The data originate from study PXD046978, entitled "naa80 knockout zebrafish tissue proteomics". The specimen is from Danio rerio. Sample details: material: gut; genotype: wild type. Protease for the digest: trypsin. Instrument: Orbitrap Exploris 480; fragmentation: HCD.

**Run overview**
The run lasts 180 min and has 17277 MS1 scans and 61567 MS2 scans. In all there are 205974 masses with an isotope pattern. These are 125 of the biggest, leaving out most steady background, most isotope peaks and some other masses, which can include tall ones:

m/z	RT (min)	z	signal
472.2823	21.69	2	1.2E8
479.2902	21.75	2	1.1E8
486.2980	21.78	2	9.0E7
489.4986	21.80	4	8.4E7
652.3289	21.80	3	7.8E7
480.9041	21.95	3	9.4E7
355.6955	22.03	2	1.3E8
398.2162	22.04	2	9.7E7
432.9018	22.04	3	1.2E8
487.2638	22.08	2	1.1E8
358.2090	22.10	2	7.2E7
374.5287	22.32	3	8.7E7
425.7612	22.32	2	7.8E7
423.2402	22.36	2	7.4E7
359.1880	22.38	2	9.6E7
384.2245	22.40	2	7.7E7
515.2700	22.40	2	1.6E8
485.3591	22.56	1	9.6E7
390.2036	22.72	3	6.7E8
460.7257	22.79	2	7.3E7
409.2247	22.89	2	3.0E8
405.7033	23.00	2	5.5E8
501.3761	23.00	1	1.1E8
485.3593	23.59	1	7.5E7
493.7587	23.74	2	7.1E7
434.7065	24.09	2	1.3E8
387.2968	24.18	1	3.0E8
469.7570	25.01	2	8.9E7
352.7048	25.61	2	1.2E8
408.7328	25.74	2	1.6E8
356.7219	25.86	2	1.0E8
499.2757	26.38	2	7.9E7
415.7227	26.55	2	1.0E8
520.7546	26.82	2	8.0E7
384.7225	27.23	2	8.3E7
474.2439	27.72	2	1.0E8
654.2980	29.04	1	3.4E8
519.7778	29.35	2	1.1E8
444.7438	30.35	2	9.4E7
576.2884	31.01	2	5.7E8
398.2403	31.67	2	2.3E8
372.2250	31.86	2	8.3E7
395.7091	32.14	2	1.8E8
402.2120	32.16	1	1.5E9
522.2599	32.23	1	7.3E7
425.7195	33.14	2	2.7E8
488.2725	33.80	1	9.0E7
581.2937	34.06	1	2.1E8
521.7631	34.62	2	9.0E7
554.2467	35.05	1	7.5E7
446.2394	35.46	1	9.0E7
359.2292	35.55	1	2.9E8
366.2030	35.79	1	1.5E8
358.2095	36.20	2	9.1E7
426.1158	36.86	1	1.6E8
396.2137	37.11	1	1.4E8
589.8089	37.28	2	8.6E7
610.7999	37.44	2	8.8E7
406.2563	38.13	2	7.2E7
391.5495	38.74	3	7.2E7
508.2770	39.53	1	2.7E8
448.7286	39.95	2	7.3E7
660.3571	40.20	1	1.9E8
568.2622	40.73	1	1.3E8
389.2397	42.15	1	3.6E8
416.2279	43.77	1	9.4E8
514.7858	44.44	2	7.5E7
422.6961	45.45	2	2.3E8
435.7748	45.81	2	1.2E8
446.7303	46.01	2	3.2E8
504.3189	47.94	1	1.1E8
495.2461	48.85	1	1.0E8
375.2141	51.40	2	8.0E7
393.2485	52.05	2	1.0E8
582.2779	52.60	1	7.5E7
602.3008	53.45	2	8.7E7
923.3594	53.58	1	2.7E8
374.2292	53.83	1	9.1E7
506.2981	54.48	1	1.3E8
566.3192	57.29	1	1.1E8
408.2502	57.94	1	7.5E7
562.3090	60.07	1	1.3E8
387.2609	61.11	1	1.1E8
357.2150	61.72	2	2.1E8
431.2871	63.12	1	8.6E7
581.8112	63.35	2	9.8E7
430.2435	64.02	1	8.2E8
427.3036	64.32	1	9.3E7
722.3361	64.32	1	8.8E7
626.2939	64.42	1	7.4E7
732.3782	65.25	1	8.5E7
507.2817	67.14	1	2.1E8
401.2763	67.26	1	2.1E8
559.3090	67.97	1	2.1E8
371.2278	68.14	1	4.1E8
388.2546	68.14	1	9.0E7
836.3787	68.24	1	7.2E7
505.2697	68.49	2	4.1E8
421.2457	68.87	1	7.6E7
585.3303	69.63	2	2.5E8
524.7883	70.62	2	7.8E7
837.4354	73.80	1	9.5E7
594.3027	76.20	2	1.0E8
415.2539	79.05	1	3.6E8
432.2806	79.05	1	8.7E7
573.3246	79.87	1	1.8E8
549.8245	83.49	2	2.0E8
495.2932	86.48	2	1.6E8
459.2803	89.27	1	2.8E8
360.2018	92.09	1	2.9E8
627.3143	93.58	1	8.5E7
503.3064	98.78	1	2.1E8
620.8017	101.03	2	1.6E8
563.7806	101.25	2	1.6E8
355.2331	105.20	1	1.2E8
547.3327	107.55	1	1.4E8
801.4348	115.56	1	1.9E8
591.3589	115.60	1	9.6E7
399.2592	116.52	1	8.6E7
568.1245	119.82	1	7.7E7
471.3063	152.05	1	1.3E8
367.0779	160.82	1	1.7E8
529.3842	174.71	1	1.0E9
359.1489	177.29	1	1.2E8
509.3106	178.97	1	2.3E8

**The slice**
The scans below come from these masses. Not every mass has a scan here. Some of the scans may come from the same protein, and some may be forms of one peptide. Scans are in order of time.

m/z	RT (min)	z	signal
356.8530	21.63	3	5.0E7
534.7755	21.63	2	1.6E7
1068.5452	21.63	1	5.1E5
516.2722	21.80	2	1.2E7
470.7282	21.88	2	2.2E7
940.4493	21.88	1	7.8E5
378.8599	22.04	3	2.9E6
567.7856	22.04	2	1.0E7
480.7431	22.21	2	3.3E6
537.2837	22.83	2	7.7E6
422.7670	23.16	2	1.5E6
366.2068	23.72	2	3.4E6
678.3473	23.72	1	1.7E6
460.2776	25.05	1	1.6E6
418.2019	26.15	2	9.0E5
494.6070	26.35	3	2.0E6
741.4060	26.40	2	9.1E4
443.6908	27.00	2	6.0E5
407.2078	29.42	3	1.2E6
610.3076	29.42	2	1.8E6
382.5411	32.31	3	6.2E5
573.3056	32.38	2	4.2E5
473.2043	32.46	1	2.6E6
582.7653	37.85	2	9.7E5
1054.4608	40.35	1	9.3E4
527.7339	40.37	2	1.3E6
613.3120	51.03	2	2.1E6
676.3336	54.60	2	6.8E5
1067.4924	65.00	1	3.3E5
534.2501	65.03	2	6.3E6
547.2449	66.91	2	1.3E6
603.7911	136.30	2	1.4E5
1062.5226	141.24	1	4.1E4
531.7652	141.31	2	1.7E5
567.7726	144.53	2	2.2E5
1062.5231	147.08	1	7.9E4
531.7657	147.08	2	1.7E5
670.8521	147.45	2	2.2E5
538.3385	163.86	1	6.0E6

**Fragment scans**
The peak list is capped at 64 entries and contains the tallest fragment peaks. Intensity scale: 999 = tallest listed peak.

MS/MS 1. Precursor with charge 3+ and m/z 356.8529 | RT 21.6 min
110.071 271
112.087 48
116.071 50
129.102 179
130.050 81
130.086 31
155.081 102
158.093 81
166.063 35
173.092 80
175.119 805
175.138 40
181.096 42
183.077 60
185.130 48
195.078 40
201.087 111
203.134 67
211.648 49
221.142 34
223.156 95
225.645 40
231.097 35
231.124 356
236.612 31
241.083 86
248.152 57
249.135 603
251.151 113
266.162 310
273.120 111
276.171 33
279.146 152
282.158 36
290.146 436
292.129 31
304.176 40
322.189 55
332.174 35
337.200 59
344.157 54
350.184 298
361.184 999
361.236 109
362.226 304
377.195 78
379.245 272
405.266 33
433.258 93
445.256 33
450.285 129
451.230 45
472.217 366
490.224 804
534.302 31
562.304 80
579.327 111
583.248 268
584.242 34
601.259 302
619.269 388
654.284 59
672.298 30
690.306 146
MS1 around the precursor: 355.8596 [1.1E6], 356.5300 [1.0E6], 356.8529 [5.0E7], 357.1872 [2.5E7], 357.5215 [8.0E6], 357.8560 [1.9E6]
What each peak is: y1 +R (175.119); y2 +D (290.146); y3 +A (361.184); y3^2+ (181.096); y4 +E (490.224); y5 +E (619.269); y6 +A (690.306); b2 +KH (266.162); b3 +I (379.245); b4 +A (450.285); b4^2+ (225.645); b5 +E (579.327); y1-NH3 (158.093); y2-NH3 (273.120); y3-NH3 (344.157); y4-H2O (472.217); y4-H2O^2+ (236.612); y5-H2O (601.259); y6-H2O (672.298); b2-H2O (248.152); b2-NH3 (249.135); b3-H2O (361.236); b4-NH3 (433.258); b5-NH3 (562.304); internal AE-CO (173.092); internal AE-H2O (183.077); internal IA (185.130); internal AE (201.087); internal HI-CO (223.156); internal HI (251.151); internal HIA (322.189); internal HIAE (451.230); immonium H (110.071); immonium R-NH3 (112.087)
Rank 1: KHIAEEADR
Confidence: confident

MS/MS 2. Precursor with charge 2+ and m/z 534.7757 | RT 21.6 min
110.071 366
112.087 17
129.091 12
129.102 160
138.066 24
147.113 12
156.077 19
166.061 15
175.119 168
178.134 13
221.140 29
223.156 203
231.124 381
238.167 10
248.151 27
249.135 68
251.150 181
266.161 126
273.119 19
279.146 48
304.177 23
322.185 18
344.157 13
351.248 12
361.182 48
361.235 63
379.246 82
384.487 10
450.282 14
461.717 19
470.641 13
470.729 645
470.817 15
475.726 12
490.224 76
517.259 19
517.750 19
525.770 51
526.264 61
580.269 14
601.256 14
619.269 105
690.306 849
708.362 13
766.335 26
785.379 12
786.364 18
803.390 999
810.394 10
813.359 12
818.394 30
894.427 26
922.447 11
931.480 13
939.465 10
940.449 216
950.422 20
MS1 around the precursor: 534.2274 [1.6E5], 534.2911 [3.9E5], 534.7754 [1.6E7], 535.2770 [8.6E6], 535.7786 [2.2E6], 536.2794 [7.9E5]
Same neutral mass as scan 1, in a different charge state and at about the same time. Shared peaks include that scan's b2, b3, b4, y1, y3, y4, y5 and y6.
What each peak is: y1 +R (175.119); y3 +AD (361.182); y4 +E (490.224); y5 +E (619.269); y6 +A (690.306); y7 +I (803.390); y8 +H (940.449); y8^2+ (470.729); b2 +KH (266.161); b3 +I (379.246); b4 +A (450.282); b6 +EE (708.362); b8 +AD (894.427); y2-NH3 (273.119); y3-NH3 (344.157); y5-H2O (601.256); y7-H2O (785.379); y7-NH3 (786.364); y8-H2O (922.447); b2-H2O (248.151); b2-NH3 (249.135); b3-H2O (361.235); a2 (238.167); a3 (351.248); p-H2O^2+ (525.770); p-NH3^2+ (526.264); internal HI-CO (223.156); internal HI (251.150); internal HIA (322.185); immonium H (110.071); immonium R-NH3 (112.087)
Rank 1: KHIAEEADR
Confidence: confident

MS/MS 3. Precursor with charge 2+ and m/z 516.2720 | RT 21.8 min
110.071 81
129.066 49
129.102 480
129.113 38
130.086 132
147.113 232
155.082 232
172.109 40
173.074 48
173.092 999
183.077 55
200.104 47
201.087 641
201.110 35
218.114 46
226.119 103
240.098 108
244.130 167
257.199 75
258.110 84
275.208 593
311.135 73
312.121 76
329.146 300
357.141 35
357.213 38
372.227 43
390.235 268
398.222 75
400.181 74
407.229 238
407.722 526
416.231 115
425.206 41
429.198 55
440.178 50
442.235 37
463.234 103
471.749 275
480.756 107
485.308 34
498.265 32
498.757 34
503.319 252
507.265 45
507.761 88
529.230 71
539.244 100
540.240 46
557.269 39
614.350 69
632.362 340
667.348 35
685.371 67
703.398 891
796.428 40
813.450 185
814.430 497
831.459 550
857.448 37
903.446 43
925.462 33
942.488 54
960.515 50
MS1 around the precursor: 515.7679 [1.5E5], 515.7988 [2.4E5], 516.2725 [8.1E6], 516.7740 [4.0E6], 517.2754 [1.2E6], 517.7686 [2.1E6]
What each peak is: y1 +K (147.113); y2 +K (275.208); y3 +D (390.235); y4 +I (503.319); y5 +E (632.362); y6 +A (703.398); y7 +Q (831.459); y7^2+ (416.231); y8^2+ +E (480.756); b2 +AE (201.087); b3 +Q (329.146); b4 +A (400.181); b5 +E (529.230); y1-H2O (129.102); y1-NH3 (130.086); y2-H2O (257.199); y3-H2O (372.227); y4-H2O (485.308); y5-H2O (614.350); y7-H2O (813.450); y7-NH3 (814.430); y7-H2O^2+ (407.229); y7-NH3^2+ (407.722); y8-H2O (942.488); y8-H2O^2+ (471.749); b2-H2O (183.077); b3-H2O (311.135); b3-NH3 (312.121); a2 (173.092); p-H2O^2+ (507.265); p-NH3^2+ (507.761); internal QA-CO (172.109); internal QA (200.104); internal EQ-H2O (240.098); internal DK (244.130); internal EQ (258.110); internal IDK (357.213); internal AEID (429.198)
Rank 1: AEQAEIDKK
Confidence: confident

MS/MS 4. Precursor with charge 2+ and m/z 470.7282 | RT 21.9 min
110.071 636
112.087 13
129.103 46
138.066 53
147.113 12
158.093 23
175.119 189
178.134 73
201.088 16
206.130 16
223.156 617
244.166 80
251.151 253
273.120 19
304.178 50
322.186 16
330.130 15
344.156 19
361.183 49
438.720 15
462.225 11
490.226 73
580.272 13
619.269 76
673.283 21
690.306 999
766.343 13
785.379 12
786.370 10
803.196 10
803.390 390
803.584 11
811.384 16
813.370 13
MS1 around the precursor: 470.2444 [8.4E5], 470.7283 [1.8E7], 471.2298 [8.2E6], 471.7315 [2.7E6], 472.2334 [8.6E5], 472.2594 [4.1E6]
Against scan 2, the neutral mass is about 128.10 Da lighter. The peaks in common include scan 2's y1, y3, y4, y5, y6 and y7. Moved by the same mass: that scan's b3 to 251.151 (b2 here), b4 to 322.186 (b3 here), b6 to 580.272 (b5 here), b8 to 766.343 (b7 here).
What each peak is: y1 +R (175.119); y3 +AD (361.183); y4 +E (490.226); y5 +E (619.269); y6 +A (690.306); y7 +I (803.390); b2 +HI (251.151); b3 +A (322.186); b5 +EE (580.272); b7 +AD (766.343); y1-NH3 (158.093); y2-NH3 (273.120); y3-NH3 (344.156); y6-NH3 (673.283); y7-H2O (785.379); y7-NH3 (786.370); b3-H2O (304.178); a2 (223.156); internal AE (201.088); internal AEE (330.130); immonium H (110.071); immonium R-NH3 (112.087)
Rank 1: HIAEEADR
Confidence: confident

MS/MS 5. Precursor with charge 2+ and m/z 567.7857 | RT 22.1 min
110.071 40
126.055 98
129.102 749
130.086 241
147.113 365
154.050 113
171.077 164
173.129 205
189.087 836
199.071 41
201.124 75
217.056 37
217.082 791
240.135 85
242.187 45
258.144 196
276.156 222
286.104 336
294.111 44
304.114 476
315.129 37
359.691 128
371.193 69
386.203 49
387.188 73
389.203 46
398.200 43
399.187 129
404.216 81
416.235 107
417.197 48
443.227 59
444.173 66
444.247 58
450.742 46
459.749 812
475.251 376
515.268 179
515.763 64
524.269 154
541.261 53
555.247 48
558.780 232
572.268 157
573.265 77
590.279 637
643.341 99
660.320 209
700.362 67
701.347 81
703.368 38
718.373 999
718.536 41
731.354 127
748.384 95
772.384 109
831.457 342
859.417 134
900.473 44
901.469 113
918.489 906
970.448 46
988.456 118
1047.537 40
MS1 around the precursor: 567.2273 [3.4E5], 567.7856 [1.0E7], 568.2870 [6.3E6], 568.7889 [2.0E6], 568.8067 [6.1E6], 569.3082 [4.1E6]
What each peak is: y1 +K (147.113); y2 +E (276.156); y3 +Q (404.216); y4 +A (475.251); y5 +D (590.279); y6 +K (718.373); y6^2+ (359.691); y7 +L (831.457); y7^2+ (416.235); y8 +S (918.489); y8^2+ (459.749); y9 +E (1047.537); y9^2+ (524.269); b2 +SE (217.082); b3 +S (304.114); b4 +L (417.197); b6 +KD (660.320); b7 +A (731.354); b8 +Q (859.417); b9 +E (988.456); y1-H2O (129.102); y1-NH3 (130.086); y2-H2O (258.144); y3-H2O (386.203); y3-NH3 (387.188); y5-H2O (572.268); y6-H2O (700.362); y6-NH3 (701.347); y8-H2O (900.473); y8-NH3 (901.469); y8-H2O^2+ (450.742); y9-H2O^2+ (515.268); b2-H2O (199.071); b3-H2O (286.104); b4-H2O (399.187); b9-H2O (970.448); a2 (189.087); a4 (389.203); a7 (703.368); p-H2O^2+ (558.780); internal SL-CO (173.129); internal SL (201.124); internal LK (242.187); internal DAQ (315.129); internal KDAQ (443.227); internal DAQE (444.173); internal SLKD (444.247)
Rank 1: SESLKDAQEK
Confidence: confident

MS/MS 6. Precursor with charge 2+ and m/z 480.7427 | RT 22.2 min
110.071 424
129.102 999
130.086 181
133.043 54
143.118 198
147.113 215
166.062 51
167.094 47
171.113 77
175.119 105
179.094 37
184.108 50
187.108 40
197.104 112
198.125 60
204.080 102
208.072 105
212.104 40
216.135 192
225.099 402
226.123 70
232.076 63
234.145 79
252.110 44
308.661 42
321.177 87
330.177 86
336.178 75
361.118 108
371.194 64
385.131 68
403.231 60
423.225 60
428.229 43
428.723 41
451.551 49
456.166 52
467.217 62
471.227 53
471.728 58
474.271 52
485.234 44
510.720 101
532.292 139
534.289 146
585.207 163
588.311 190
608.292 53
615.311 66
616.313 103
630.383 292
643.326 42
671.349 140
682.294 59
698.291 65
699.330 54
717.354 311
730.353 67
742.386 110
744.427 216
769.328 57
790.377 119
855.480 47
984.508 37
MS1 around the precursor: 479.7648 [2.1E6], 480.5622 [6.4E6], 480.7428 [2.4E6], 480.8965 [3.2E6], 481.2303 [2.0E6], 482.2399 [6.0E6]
What each peak is: y1 +R (175.119); y3 +LD (403.231); y4 +A (474.271); y5 +N (588.311); y6 +E (717.354); y7^2+ +K (423.225); b6 (671.349); b6^2+ (336.178); y6-H2O (699.330); b2-H2O (226.123); b7-NH3 (769.328); a2 (216.135); p-H2O^2+ (471.728)
Rank 1: DKENALDR
Confidence: tentative
Alternatives: DKENAIDR [tentative]

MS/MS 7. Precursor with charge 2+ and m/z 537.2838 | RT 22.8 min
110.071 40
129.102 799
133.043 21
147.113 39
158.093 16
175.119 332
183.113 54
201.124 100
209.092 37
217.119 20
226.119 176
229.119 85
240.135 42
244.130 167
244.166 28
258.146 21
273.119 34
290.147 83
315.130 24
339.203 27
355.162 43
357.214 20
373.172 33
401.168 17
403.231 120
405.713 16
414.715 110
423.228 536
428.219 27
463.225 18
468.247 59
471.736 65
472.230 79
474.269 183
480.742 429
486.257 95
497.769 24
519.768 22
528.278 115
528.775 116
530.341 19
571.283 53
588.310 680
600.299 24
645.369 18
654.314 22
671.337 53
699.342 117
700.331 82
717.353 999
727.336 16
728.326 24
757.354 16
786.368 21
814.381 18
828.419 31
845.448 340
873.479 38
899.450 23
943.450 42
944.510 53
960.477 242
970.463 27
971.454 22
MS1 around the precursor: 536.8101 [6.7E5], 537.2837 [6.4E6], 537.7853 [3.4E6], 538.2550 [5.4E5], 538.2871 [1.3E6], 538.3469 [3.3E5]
What each peak is: y1 +R (175.119); y2 +D (290.147); y3 +L (403.231); y4 +A (474.269); y5 +N (588.310); y6 +E (717.353); y7 +K (845.448); y7^2+ (423.228); y8 +D (960.477); y8^2+ (480.742); b2 +LD (229.119); b3 +K (357.214); b4 +E (486.257); b5 +N (600.299); b6 +A (671.337); b8 +LD (899.450); y1-NH3 (158.093); y2-NH3 (273.119); y5-NH3 (571.283); y6-H2O (699.342); y6-NH3 (700.331); y7-NH3 (828.419); y7-NH3^2+ (414.715); y8-NH3 (943.450); y8-H2O^2+ (471.736); y8-NH3^2+ (472.230); b3-H2O (339.203); b4-H2O (468.247); b6-NH3 (654.314); a2 (201.124); p-H2O^2+ (528.278); p-NH3^2+ (528.775); internal KE-H2O (240.135); internal DK (244.130); internal KE (258.146); internal ENA (315.130); internal DKE-H2O (355.162); internal DKE (373.172)
Rank 1: LDKENALDR
Confidence: tentative
Alternatives: LDKENAIDR [tentative]

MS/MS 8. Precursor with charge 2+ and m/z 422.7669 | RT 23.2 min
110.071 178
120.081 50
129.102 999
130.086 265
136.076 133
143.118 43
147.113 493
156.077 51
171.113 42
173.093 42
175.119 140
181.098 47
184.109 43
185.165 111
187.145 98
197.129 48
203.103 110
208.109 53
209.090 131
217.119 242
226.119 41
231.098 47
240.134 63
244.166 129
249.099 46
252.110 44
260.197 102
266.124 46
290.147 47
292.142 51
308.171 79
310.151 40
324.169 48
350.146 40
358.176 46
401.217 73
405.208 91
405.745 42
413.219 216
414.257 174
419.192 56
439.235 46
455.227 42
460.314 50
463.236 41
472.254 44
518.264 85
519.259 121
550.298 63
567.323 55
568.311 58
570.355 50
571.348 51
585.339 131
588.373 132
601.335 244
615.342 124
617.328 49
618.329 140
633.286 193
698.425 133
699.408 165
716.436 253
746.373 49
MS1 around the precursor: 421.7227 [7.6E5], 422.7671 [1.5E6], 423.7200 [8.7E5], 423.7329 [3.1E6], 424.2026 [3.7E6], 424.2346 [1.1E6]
What each peak is: y1 +K (147.113); y2 +L (260.197); y4 +SL (460.314); y5 +Q (588.373); y6 +Q (716.436); b4 (472.254); b5 +L (585.339); b6 +L (698.425); y1-H2O (129.102); y1-NH3 (130.086); y5-H2O (570.355); y5-NH3 (571.348); y6-NH3 (699.408); b2-NH3 (240.134); b4-NH3 (455.227); b5-H2O (567.323); b5-NH3 (568.311); p-NH3^2+ (414.257)
Rank 1: KQQSLLK
Confidence: confident

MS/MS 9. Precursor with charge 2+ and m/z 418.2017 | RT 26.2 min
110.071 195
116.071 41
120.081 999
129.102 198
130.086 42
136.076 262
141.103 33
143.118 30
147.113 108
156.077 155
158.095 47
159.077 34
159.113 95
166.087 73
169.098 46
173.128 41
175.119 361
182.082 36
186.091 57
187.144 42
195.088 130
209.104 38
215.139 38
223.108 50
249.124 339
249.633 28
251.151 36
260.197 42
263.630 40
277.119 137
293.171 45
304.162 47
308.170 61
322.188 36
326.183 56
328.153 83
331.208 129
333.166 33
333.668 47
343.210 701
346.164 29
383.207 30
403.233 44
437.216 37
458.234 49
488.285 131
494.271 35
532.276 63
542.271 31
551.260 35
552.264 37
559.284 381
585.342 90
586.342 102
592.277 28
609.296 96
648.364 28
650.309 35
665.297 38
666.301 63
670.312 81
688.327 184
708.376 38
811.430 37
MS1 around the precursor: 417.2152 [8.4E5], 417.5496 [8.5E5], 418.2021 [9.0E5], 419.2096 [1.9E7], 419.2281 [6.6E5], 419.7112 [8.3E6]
What each peak is: y1 +R (175.119); y3 +PA (343.210); y4 +D (458.234); y5 +T (559.284); y6 +E (688.327); b2 +FE (277.119); y1-NH3 (158.095); y3-NH3 (326.183); y6-H2O (670.312); a2 (249.124); internal PA-CO (141.103); internal PA (169.098); immonium F (120.081)
Rank 1: FETDPAR
Confidence: confident

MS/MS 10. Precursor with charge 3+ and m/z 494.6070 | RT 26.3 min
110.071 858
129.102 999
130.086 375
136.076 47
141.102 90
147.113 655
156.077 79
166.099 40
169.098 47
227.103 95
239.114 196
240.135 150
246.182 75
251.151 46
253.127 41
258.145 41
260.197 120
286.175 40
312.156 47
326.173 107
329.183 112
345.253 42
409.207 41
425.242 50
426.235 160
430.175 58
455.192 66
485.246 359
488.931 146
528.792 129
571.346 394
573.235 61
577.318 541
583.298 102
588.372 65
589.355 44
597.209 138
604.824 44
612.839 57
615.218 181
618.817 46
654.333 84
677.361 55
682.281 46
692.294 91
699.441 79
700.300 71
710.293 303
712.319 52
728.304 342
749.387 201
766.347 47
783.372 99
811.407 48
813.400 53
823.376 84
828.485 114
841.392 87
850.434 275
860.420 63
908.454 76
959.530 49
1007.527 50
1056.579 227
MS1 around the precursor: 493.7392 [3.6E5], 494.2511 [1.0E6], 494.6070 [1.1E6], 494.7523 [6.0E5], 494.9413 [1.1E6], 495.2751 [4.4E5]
What each peak is: y1 +K (147.113); y2 +V (246.182); y3 +V (345.253); y5 +PE (571.346); y5^2+ (286.175); y6 +K (699.441); y7 +E (828.485); y8 +M (959.530); y9 +P (1056.579); y9^2+ (528.792); y10^2+ +P (577.318); y11^2+ +A (612.839); y12^2+ +E (677.361); b2 +KE (258.145); b3 +A (329.183); b4 +P (426.235); b6 +PM (654.333); b7 +E (783.372); b11^2+ (618.817); y1-H2O (129.102); y1-NH3 (130.086); b2-H2O (240.135); b3-NH3 (312.156); b4-NH3 (409.207); b7-NH3 (766.347); p-NH3^3+ (488.931); internal PEV (326.173); internal PEVV (425.242)
Rank 1: KEAPPMEKPEVVK
Confidence: confident

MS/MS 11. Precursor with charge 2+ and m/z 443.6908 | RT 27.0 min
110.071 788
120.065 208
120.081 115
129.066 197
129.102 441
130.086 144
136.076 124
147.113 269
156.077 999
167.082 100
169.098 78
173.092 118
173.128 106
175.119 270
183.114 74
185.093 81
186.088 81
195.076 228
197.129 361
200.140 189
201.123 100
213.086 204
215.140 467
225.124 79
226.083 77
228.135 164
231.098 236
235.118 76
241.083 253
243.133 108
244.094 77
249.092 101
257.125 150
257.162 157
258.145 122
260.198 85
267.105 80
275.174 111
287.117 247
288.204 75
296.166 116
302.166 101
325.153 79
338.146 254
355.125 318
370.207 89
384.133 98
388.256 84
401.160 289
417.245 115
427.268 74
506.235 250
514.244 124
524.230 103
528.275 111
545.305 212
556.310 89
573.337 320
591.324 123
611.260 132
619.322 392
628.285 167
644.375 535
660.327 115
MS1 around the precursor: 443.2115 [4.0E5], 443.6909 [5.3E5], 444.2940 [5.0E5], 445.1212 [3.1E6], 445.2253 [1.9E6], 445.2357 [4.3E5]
What each peak is: y1 +H (156.077); y2 +M (287.117); y3 +N (401.160); y4 +L (514.244); y5 +N (628.285); y3-NH3 (384.133); y5-NH3 (611.260); b2-H2O (241.083); b3-H2O (355.125); a2 (231.098); immonium H (110.071)
Rank 1: EENLNMH
Confidence: confident

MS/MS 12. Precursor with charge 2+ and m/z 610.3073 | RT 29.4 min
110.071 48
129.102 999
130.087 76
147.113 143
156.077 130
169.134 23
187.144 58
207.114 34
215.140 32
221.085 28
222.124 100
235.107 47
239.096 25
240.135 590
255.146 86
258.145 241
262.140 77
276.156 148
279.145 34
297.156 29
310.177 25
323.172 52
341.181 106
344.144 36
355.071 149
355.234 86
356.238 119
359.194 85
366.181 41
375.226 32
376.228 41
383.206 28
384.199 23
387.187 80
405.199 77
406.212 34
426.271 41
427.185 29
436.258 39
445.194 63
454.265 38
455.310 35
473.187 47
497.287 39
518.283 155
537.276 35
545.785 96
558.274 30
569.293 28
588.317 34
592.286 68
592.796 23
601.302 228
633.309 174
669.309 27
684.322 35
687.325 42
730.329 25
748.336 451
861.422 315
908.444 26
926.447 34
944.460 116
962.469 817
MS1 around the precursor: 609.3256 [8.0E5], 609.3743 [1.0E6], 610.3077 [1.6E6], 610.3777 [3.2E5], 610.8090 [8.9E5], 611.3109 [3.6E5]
What each peak is: y1 +K (147.113); y2 +E (276.156); y3 +E (405.199); y4 +L (518.283); y5 +D (633.309); y6 +D (748.336); y7 +I (861.422); y8 +T (962.469); y9^2+ +K (545.785); b2 +EK (258.145); b3 +T (359.194); b8 (944.460); y1-H2O (129.102); y1-NH3 (130.087); y3-H2O (387.187); y6-H2O (730.329); y9-NH3^2+ (537.276); b2-H2O (240.135); b3-H2O (341.181); b4-H2O (454.265); b5-H2O (569.293); b6-H2O (684.322); b8-H2O (926.447); p-H2O^2+ (601.302); internal TI-CO (187.144); internal TI (215.140); internal IDD (344.144); internal TIDD (445.194); internal DDLE (473.187)
Rank 1: EKTIDDLEEK
Confidence: confident

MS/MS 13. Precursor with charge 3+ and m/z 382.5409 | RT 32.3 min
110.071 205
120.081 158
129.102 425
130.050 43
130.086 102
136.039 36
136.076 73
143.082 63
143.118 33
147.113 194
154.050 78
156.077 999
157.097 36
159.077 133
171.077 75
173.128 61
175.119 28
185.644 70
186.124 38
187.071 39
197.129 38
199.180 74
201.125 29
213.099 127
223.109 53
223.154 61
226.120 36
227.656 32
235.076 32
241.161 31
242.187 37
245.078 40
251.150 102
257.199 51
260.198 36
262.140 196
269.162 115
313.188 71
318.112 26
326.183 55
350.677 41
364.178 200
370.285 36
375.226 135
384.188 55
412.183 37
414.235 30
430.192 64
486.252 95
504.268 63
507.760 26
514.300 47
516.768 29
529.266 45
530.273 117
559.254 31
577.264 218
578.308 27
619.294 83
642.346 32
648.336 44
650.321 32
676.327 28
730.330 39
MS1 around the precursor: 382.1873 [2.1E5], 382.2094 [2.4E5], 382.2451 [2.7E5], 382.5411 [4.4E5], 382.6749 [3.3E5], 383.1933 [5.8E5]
What each peak is: y1 +K (147.113); y2 +D (262.140); y3 +L (375.226); y4 +E (504.268); y5 +D (619.294); y9^2+ (516.768); b2 +LK (242.187); b6 (642.346); y1-H2O (129.102); y1-NH3 (130.086); y4-H2O (486.252); y6-H2O (730.330); y9-H2O^2+ (507.760)
Rank 1: LKGVEDELDK
Confidence: confident

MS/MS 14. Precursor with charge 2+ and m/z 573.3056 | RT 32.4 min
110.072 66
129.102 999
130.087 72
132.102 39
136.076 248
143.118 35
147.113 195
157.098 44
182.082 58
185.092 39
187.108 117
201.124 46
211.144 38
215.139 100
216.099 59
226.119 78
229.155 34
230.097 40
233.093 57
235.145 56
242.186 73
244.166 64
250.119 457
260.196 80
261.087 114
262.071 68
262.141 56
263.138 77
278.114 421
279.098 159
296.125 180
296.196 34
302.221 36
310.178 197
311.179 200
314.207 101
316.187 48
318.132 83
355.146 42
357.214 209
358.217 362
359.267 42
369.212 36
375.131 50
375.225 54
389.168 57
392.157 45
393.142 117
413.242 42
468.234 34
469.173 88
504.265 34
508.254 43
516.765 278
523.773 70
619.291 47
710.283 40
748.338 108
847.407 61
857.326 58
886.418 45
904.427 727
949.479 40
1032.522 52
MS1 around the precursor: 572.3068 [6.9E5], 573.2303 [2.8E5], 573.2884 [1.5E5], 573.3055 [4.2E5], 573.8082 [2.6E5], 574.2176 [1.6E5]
Same neutral mass as scan 13, at another charge and at about the same time. Shared peaks include scan 13's b2, y1, y2, y3, y4, y5 and y9^2+.
What each peak is: y1 +K (147.113); y2 +D (262.141); y3 +L (375.225); y4 +E (504.265); y5 +D (619.291); y6 +E (748.338); y7 +V (847.407); y8 +G (904.427); y9 +K (1032.522); y9^2+ (516.765); b2 +LK (242.186); y1-H2O (129.102); y1-NH3 (130.087); y3-H2O (357.214); y8-H2O (886.418); y9-NH3^2+ (508.254)
Rank 1: LKGVEDELDK
Confidence: confident

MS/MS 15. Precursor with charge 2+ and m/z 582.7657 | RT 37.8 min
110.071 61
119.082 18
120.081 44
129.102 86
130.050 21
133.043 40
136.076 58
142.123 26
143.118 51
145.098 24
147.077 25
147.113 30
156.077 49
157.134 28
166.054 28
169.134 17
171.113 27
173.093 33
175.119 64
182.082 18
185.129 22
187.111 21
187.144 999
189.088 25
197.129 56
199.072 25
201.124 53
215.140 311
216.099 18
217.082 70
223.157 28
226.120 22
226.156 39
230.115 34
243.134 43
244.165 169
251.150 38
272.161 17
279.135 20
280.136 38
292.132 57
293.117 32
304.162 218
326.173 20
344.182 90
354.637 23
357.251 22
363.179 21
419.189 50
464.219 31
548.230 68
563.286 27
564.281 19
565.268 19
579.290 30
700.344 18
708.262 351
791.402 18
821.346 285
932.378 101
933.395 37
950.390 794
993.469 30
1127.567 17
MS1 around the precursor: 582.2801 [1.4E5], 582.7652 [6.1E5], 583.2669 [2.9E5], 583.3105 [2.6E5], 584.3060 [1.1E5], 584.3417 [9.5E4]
What each peak is: y1 +R (175.119); y2 +E (304.162); y3 +D (419.189); y4 +E (548.230); y5 +C(+57.02) (708.262); y5^2+ (354.637); y6 +I (821.346); y7 +E (950.390); b2 +TI (215.140); b3 +E (344.182); y7-H2O (932.378); b2-H2O (197.129); b3-H2O (326.173); a2 (187.144); internal IE (243.134); immonium C(cam) (133.043)
Rank 1: TIEIC(+57.02)EDER
Confidence: confident

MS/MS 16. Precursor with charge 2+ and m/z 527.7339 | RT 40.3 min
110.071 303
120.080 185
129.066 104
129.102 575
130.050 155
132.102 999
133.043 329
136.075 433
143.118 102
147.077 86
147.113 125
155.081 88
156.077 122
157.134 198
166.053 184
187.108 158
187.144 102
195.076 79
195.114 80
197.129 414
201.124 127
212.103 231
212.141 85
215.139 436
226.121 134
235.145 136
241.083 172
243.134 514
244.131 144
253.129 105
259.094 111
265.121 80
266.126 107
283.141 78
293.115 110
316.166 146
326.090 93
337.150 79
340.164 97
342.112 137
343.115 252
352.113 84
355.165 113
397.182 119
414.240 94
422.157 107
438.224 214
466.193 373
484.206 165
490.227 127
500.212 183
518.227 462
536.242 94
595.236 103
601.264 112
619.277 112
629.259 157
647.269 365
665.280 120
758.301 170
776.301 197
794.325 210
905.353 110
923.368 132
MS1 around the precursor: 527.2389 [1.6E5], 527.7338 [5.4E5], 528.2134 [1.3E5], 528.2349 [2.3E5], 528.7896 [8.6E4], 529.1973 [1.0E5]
What each peak is: y1 +I (132.102); b4 (536.242); b5 +E (665.280); b6 +E (794.325); b7 +E (923.368); y2-H2O (243.134); y6-NH3^2+ (397.182); b3-H2O (355.165); b4-H2O (518.227); b5-H2O (647.269); b7-H2O (905.353); internal YEE (422.157); immonium Y (136.075)
Rank 1: EDKYEEEI
Confidence: fairly confident

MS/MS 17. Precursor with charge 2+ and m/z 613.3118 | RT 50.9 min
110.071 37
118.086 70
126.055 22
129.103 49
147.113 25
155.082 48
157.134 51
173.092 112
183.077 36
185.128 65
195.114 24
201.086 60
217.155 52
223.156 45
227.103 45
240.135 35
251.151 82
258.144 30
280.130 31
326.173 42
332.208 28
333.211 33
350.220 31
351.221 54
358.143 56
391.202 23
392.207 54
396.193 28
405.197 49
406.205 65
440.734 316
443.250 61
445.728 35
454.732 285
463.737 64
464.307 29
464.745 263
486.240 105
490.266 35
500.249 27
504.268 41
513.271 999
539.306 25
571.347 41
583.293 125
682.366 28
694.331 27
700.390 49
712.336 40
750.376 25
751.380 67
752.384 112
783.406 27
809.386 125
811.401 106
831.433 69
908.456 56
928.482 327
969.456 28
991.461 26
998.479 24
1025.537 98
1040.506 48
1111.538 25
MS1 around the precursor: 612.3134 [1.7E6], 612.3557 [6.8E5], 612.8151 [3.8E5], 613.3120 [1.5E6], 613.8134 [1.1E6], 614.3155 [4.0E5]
What each peak is: y1 +V (118.086); y2 +V (217.155); y4 +PE (443.250); y5 +K (571.347); y6 +E (700.390); y7 +M (831.433); y8 +P (928.482); y8^2+ (464.745); y9 +P (1025.537); y9^2+ (513.271); b2 +EA (201.086); y9-H2O^2+ (504.268); b2-H2O (183.077); b3-H2O (280.130); b9-H2O (991.461); a2 (173.092); internal PP (195.114); internal PE (227.103); internal EK-H2O (240.135); internal EK (258.144); internal PEV (326.173); internal PME (358.143); internal PMEK (486.240); internal PPMEK (583.293); internal PMEKPE (712.336)
Rank 1: EAPPMEKPEVV
Confidence: confident

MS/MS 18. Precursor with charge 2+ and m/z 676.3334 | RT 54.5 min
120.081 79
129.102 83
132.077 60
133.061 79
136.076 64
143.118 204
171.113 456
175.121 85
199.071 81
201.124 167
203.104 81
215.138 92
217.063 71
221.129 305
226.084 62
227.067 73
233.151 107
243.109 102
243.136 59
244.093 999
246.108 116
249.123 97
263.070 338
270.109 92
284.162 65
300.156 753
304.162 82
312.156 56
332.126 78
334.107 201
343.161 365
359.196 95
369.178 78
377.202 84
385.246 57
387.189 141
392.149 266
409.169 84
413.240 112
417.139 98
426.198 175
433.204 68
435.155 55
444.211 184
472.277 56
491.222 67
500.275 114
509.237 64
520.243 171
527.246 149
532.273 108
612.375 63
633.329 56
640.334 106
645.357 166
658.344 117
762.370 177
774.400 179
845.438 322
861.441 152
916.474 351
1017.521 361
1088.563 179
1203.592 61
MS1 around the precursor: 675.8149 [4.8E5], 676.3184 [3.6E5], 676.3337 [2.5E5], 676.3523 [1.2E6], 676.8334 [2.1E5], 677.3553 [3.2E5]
What each peak is: y3 +PEM(+15.99) (392.149); y4 +K (520.243); y5 +I (633.329); y6 +E (762.370); y7 +V (861.441); b2 +TF (249.123); b4 +NQ (491.222); a2 (221.129); immonium F (120.081)
Rank 1: TFNQVEIKPEM(+15.99)
Confidence: leaning
Alternatives: TFNQVEIKP(+15.99)EM [doubtful]

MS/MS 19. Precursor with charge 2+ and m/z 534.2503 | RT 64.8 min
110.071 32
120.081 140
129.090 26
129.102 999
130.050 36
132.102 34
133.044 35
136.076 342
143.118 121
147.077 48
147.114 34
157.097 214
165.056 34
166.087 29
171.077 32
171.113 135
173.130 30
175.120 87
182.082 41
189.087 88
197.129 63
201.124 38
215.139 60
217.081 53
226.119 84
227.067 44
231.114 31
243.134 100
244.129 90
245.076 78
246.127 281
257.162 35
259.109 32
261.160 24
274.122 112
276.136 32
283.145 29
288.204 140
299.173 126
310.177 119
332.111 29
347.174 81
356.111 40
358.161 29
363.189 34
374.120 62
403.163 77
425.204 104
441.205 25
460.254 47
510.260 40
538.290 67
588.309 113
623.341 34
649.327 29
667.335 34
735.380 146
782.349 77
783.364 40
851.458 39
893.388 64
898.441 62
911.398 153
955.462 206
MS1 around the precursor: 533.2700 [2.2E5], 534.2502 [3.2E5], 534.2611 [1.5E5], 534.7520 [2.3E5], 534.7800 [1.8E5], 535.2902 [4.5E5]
What each peak is: y1 +Y (182.082); y2 +K (310.177); y3 +D (425.204); y4 +L (538.290); y5 +E (667.335); y6 +D (782.349); y7 +E (911.398); b2 +GV (157.097); y5-H2O (649.327); y7-H2O (893.388); a2 (129.102); internal EDE-H2O (356.111); internal DEL (358.161); internal EDE (374.120); immonium Y (136.076)
Rank 1: GVEDELDKY
Confidence: confident

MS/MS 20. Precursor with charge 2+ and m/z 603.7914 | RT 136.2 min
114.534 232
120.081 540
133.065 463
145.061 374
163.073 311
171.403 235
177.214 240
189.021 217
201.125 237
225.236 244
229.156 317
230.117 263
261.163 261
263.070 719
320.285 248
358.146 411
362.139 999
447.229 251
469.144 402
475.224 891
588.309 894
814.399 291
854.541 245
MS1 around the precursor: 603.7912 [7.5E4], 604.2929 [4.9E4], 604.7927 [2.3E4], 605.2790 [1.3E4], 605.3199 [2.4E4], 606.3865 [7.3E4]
What each peak is: y2 +GS (163.073); b2 +DM(+15.99) (263.070); b3 +V (362.139); b4 +I (475.224); b5 +L (588.309); b7 +PE (814.399); y2-H2O (145.061); a4 (447.229); internal PEM (358.146)
Rank 1: DM(+15.99)VILPEMVGS
Confidence: confident

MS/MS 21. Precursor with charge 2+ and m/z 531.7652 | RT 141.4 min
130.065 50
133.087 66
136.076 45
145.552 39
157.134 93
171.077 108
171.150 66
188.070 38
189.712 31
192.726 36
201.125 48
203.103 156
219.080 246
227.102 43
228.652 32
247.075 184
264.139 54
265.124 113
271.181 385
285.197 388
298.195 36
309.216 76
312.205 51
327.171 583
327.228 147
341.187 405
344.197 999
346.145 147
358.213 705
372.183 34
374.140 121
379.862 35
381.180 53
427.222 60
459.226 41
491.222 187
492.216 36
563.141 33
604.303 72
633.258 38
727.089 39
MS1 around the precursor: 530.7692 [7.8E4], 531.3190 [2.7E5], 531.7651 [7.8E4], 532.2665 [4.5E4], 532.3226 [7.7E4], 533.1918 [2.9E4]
What each peak is: y2 +M(+15.99)V (265.124); y4 +PE (491.222); y5 +L (604.303); b2 +DM (247.075); b3 +V (346.145); b4 +I (459.226); y2-CH4SO (201.125); y4-CH4SO (427.222); a2 (219.080)
Rank 1: DMVILPEM(+15.99)V
Confidence: confident

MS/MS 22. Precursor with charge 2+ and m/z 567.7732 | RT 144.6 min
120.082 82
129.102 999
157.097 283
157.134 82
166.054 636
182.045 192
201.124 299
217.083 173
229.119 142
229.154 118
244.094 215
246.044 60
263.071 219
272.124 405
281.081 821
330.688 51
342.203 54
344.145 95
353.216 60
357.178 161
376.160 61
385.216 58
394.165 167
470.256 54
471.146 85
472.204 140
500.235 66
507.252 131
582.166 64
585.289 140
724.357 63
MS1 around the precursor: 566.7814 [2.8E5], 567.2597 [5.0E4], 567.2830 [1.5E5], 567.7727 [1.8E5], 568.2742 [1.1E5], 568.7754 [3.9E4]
What each peak is: y1 +M(+15.99) (166.054); y2 +D (281.081); y3 +L (394.165); y4 +L (507.252); b2 +GV (157.097); b3 +D (272.124); b5 +LD (500.235); y2-CH4SO (217.083); y2-H2O (263.071); b7-NH3 (724.357); a2 (129.102); internal DL-CO (201.124); internal DL (229.119); internal DQ (244.094); internal LLD (342.203); internal DLD (344.145); internal LDQ (357.178); internal DLDQ (472.204)
Rank 1: GVDLDQLLDM(+15.99)
Confidence: confident

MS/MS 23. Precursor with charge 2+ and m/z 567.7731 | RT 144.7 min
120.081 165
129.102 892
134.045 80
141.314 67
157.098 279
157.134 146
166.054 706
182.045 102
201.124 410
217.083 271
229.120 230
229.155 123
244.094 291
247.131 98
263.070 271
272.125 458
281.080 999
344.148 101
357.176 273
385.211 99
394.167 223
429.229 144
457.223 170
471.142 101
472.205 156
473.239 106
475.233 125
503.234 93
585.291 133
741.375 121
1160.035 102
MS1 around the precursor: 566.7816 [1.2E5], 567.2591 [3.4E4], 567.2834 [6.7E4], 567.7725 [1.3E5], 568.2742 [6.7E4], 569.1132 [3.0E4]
Same precursor as scan 22 and at about the same time. Shared peaks include scan 22's b2, b3, y1, y2 and y3.
What each peak is: y1 +M(+15.99) (166.054); y2 +D (281.080); y3 +L (394.167); b2 +GV (157.098); b3 +D (272.125); b4 +L (385.211); b7 +DQL (741.375); y2-CH4SO (217.083); y2-H2O (263.070); a2 (129.102); internal DL-CO (201.124); internal DL (229.120); internal DQ (244.094); internal DLD (344.148); internal LDQ (357.176); internal DLDQ (472.205)
Rank 1: GVDLDQLLDM(+15.99)
Confidence: confident

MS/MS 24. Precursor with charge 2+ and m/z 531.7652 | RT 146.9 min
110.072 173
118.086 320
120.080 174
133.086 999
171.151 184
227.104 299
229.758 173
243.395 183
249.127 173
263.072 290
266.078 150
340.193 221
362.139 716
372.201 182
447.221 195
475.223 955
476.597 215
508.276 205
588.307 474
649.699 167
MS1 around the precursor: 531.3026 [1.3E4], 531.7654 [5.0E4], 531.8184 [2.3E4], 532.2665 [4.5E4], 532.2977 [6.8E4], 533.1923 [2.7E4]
Relative to scan 20, the neutral mass is about 144.05 Da lighter. Recurring here: scan 20's b2, b3, b4 and b5.
What each peak is: y1 +V (118.086); y2 +M (249.127); b2 +DM(+15.99) (263.072); b3 +V (362.139); b4 +I (475.223); b5 +L (588.307); internal PE (227.104)
Rank 1: DM(+15.99)VILPEMV
Confidence: confident

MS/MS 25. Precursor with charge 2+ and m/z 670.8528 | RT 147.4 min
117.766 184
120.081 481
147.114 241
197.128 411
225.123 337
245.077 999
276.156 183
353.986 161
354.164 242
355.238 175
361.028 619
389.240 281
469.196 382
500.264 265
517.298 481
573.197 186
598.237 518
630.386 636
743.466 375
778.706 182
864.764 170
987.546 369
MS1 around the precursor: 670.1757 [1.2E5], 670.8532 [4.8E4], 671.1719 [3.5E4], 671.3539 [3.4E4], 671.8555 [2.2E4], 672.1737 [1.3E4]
What each peak is: y1 +K (147.114); y2 +E (276.156); y3 +L (389.240); y4 +Q (517.298); y5 +I (630.386); y6 +L (743.466); y8 +DE (987.546); b2 +(-17.03)-QL (225.123); b3 +E (354.164); b4 +D (469.196); b5 +E (598.237); y4-NH3 (500.264); a2 (197.128); internal ED (245.077); internal LIQ (355.238)
Rank 1: (-17.03)-QLEDELIQLEK
Confidence: confident

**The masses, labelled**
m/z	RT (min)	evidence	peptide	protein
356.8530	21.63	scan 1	KHIAEEADR	tpm2
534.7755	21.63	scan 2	KHIAEEADR	tpm2
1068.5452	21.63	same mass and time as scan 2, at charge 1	KHIAEEADR	tpm2
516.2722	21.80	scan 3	AEQAEIDKK	tpm2
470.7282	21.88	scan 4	HIAEEADR	tpm2
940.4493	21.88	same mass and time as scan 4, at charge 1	HIAEEADR	tpm2
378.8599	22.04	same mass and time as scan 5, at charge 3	SESLKDAQEK	tpm2
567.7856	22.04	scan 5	SESLKDAQEK	tpm2
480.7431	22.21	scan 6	DKENALDR (I or L uncertain)	tpm2
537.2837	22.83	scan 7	LDKENALDR (I or L uncertain)	tpm2
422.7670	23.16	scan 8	KQQSLLK	rps15
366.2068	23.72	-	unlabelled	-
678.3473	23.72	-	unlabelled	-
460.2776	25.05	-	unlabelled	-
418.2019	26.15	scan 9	FETDPAR	DEAD (Asp-Glu-Ala-Asp) box polypeptide 41 (E9QFV1)
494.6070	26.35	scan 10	KEAPPMEKPEVVK	rps15
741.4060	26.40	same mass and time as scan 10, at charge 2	KEAPPMEKPEVVK	rps15
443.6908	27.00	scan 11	EENLNMH	tpm2
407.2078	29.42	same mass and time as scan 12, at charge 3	EKTIDDLEEK	tpm2
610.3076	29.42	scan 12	EKTIDDLEEK	tpm2
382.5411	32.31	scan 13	LKGVEDELDK	tpm2
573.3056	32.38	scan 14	LKGVEDELDK	tpm2
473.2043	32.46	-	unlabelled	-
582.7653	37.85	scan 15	TIEIC(+57.02)EDER	DEAD (Asp-Glu-Ala-Asp) box polypeptide 41 (E9QFV1)
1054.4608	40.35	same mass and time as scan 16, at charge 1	EDKYEEEI	tpm2
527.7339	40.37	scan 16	EDKYEEEI	tpm2
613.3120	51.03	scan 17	EAPPMEKPEVV	rps15
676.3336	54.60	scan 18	TFNQVEIKPEM(+15.99) (site uncertain)	rps15
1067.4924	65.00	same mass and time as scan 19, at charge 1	GVEDELDKY	tpm2
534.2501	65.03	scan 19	GVEDELDKY	tpm2
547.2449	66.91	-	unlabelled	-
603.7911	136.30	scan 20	DM(+15.99)VILPEMVGS	rps15
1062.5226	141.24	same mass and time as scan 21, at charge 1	DMVILPEM(+15.99)V	rps15
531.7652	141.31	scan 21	DMVILPEM(+15.99)V	rps15
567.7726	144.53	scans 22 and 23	GVDLDQLLDM(+15.99)	rps15
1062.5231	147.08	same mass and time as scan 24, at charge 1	DM(+15.99)VILPEMV	rps15
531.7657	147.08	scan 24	DM(+15.99)VILPEMV	rps15
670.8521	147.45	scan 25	(-17.03)-QLEDELIQLEK	a variant or close relative of tpm2
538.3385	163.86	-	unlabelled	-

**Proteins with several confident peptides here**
- Scans 1, 2, 3, 4, 5, 6, 7, 11, 12, 13, 14, 16, 19 and 25: 12 peptides of Tropomyosin 2 (beta) (tpm2, A0A0R4IM99) or of its close relatives.
- Scans 8, 10, 17, 18, 20, 21, 22, 23 and 24: 7 peptides of 40S ribosomal protein S15 (rps15, Q6Q421). These scans cover residues 19-28, 52-58, 65-77, 82-92 and 101-111 of its 145 residues.
- Scans 9 and 15: 2 peptides of DEAD (Asp-Glu-Ala-Asp) box polypeptide 41 (si:ch1073-75o15.3, E9QFV1). These scans cover residues 75-81 and 128-136 of its 222 residues.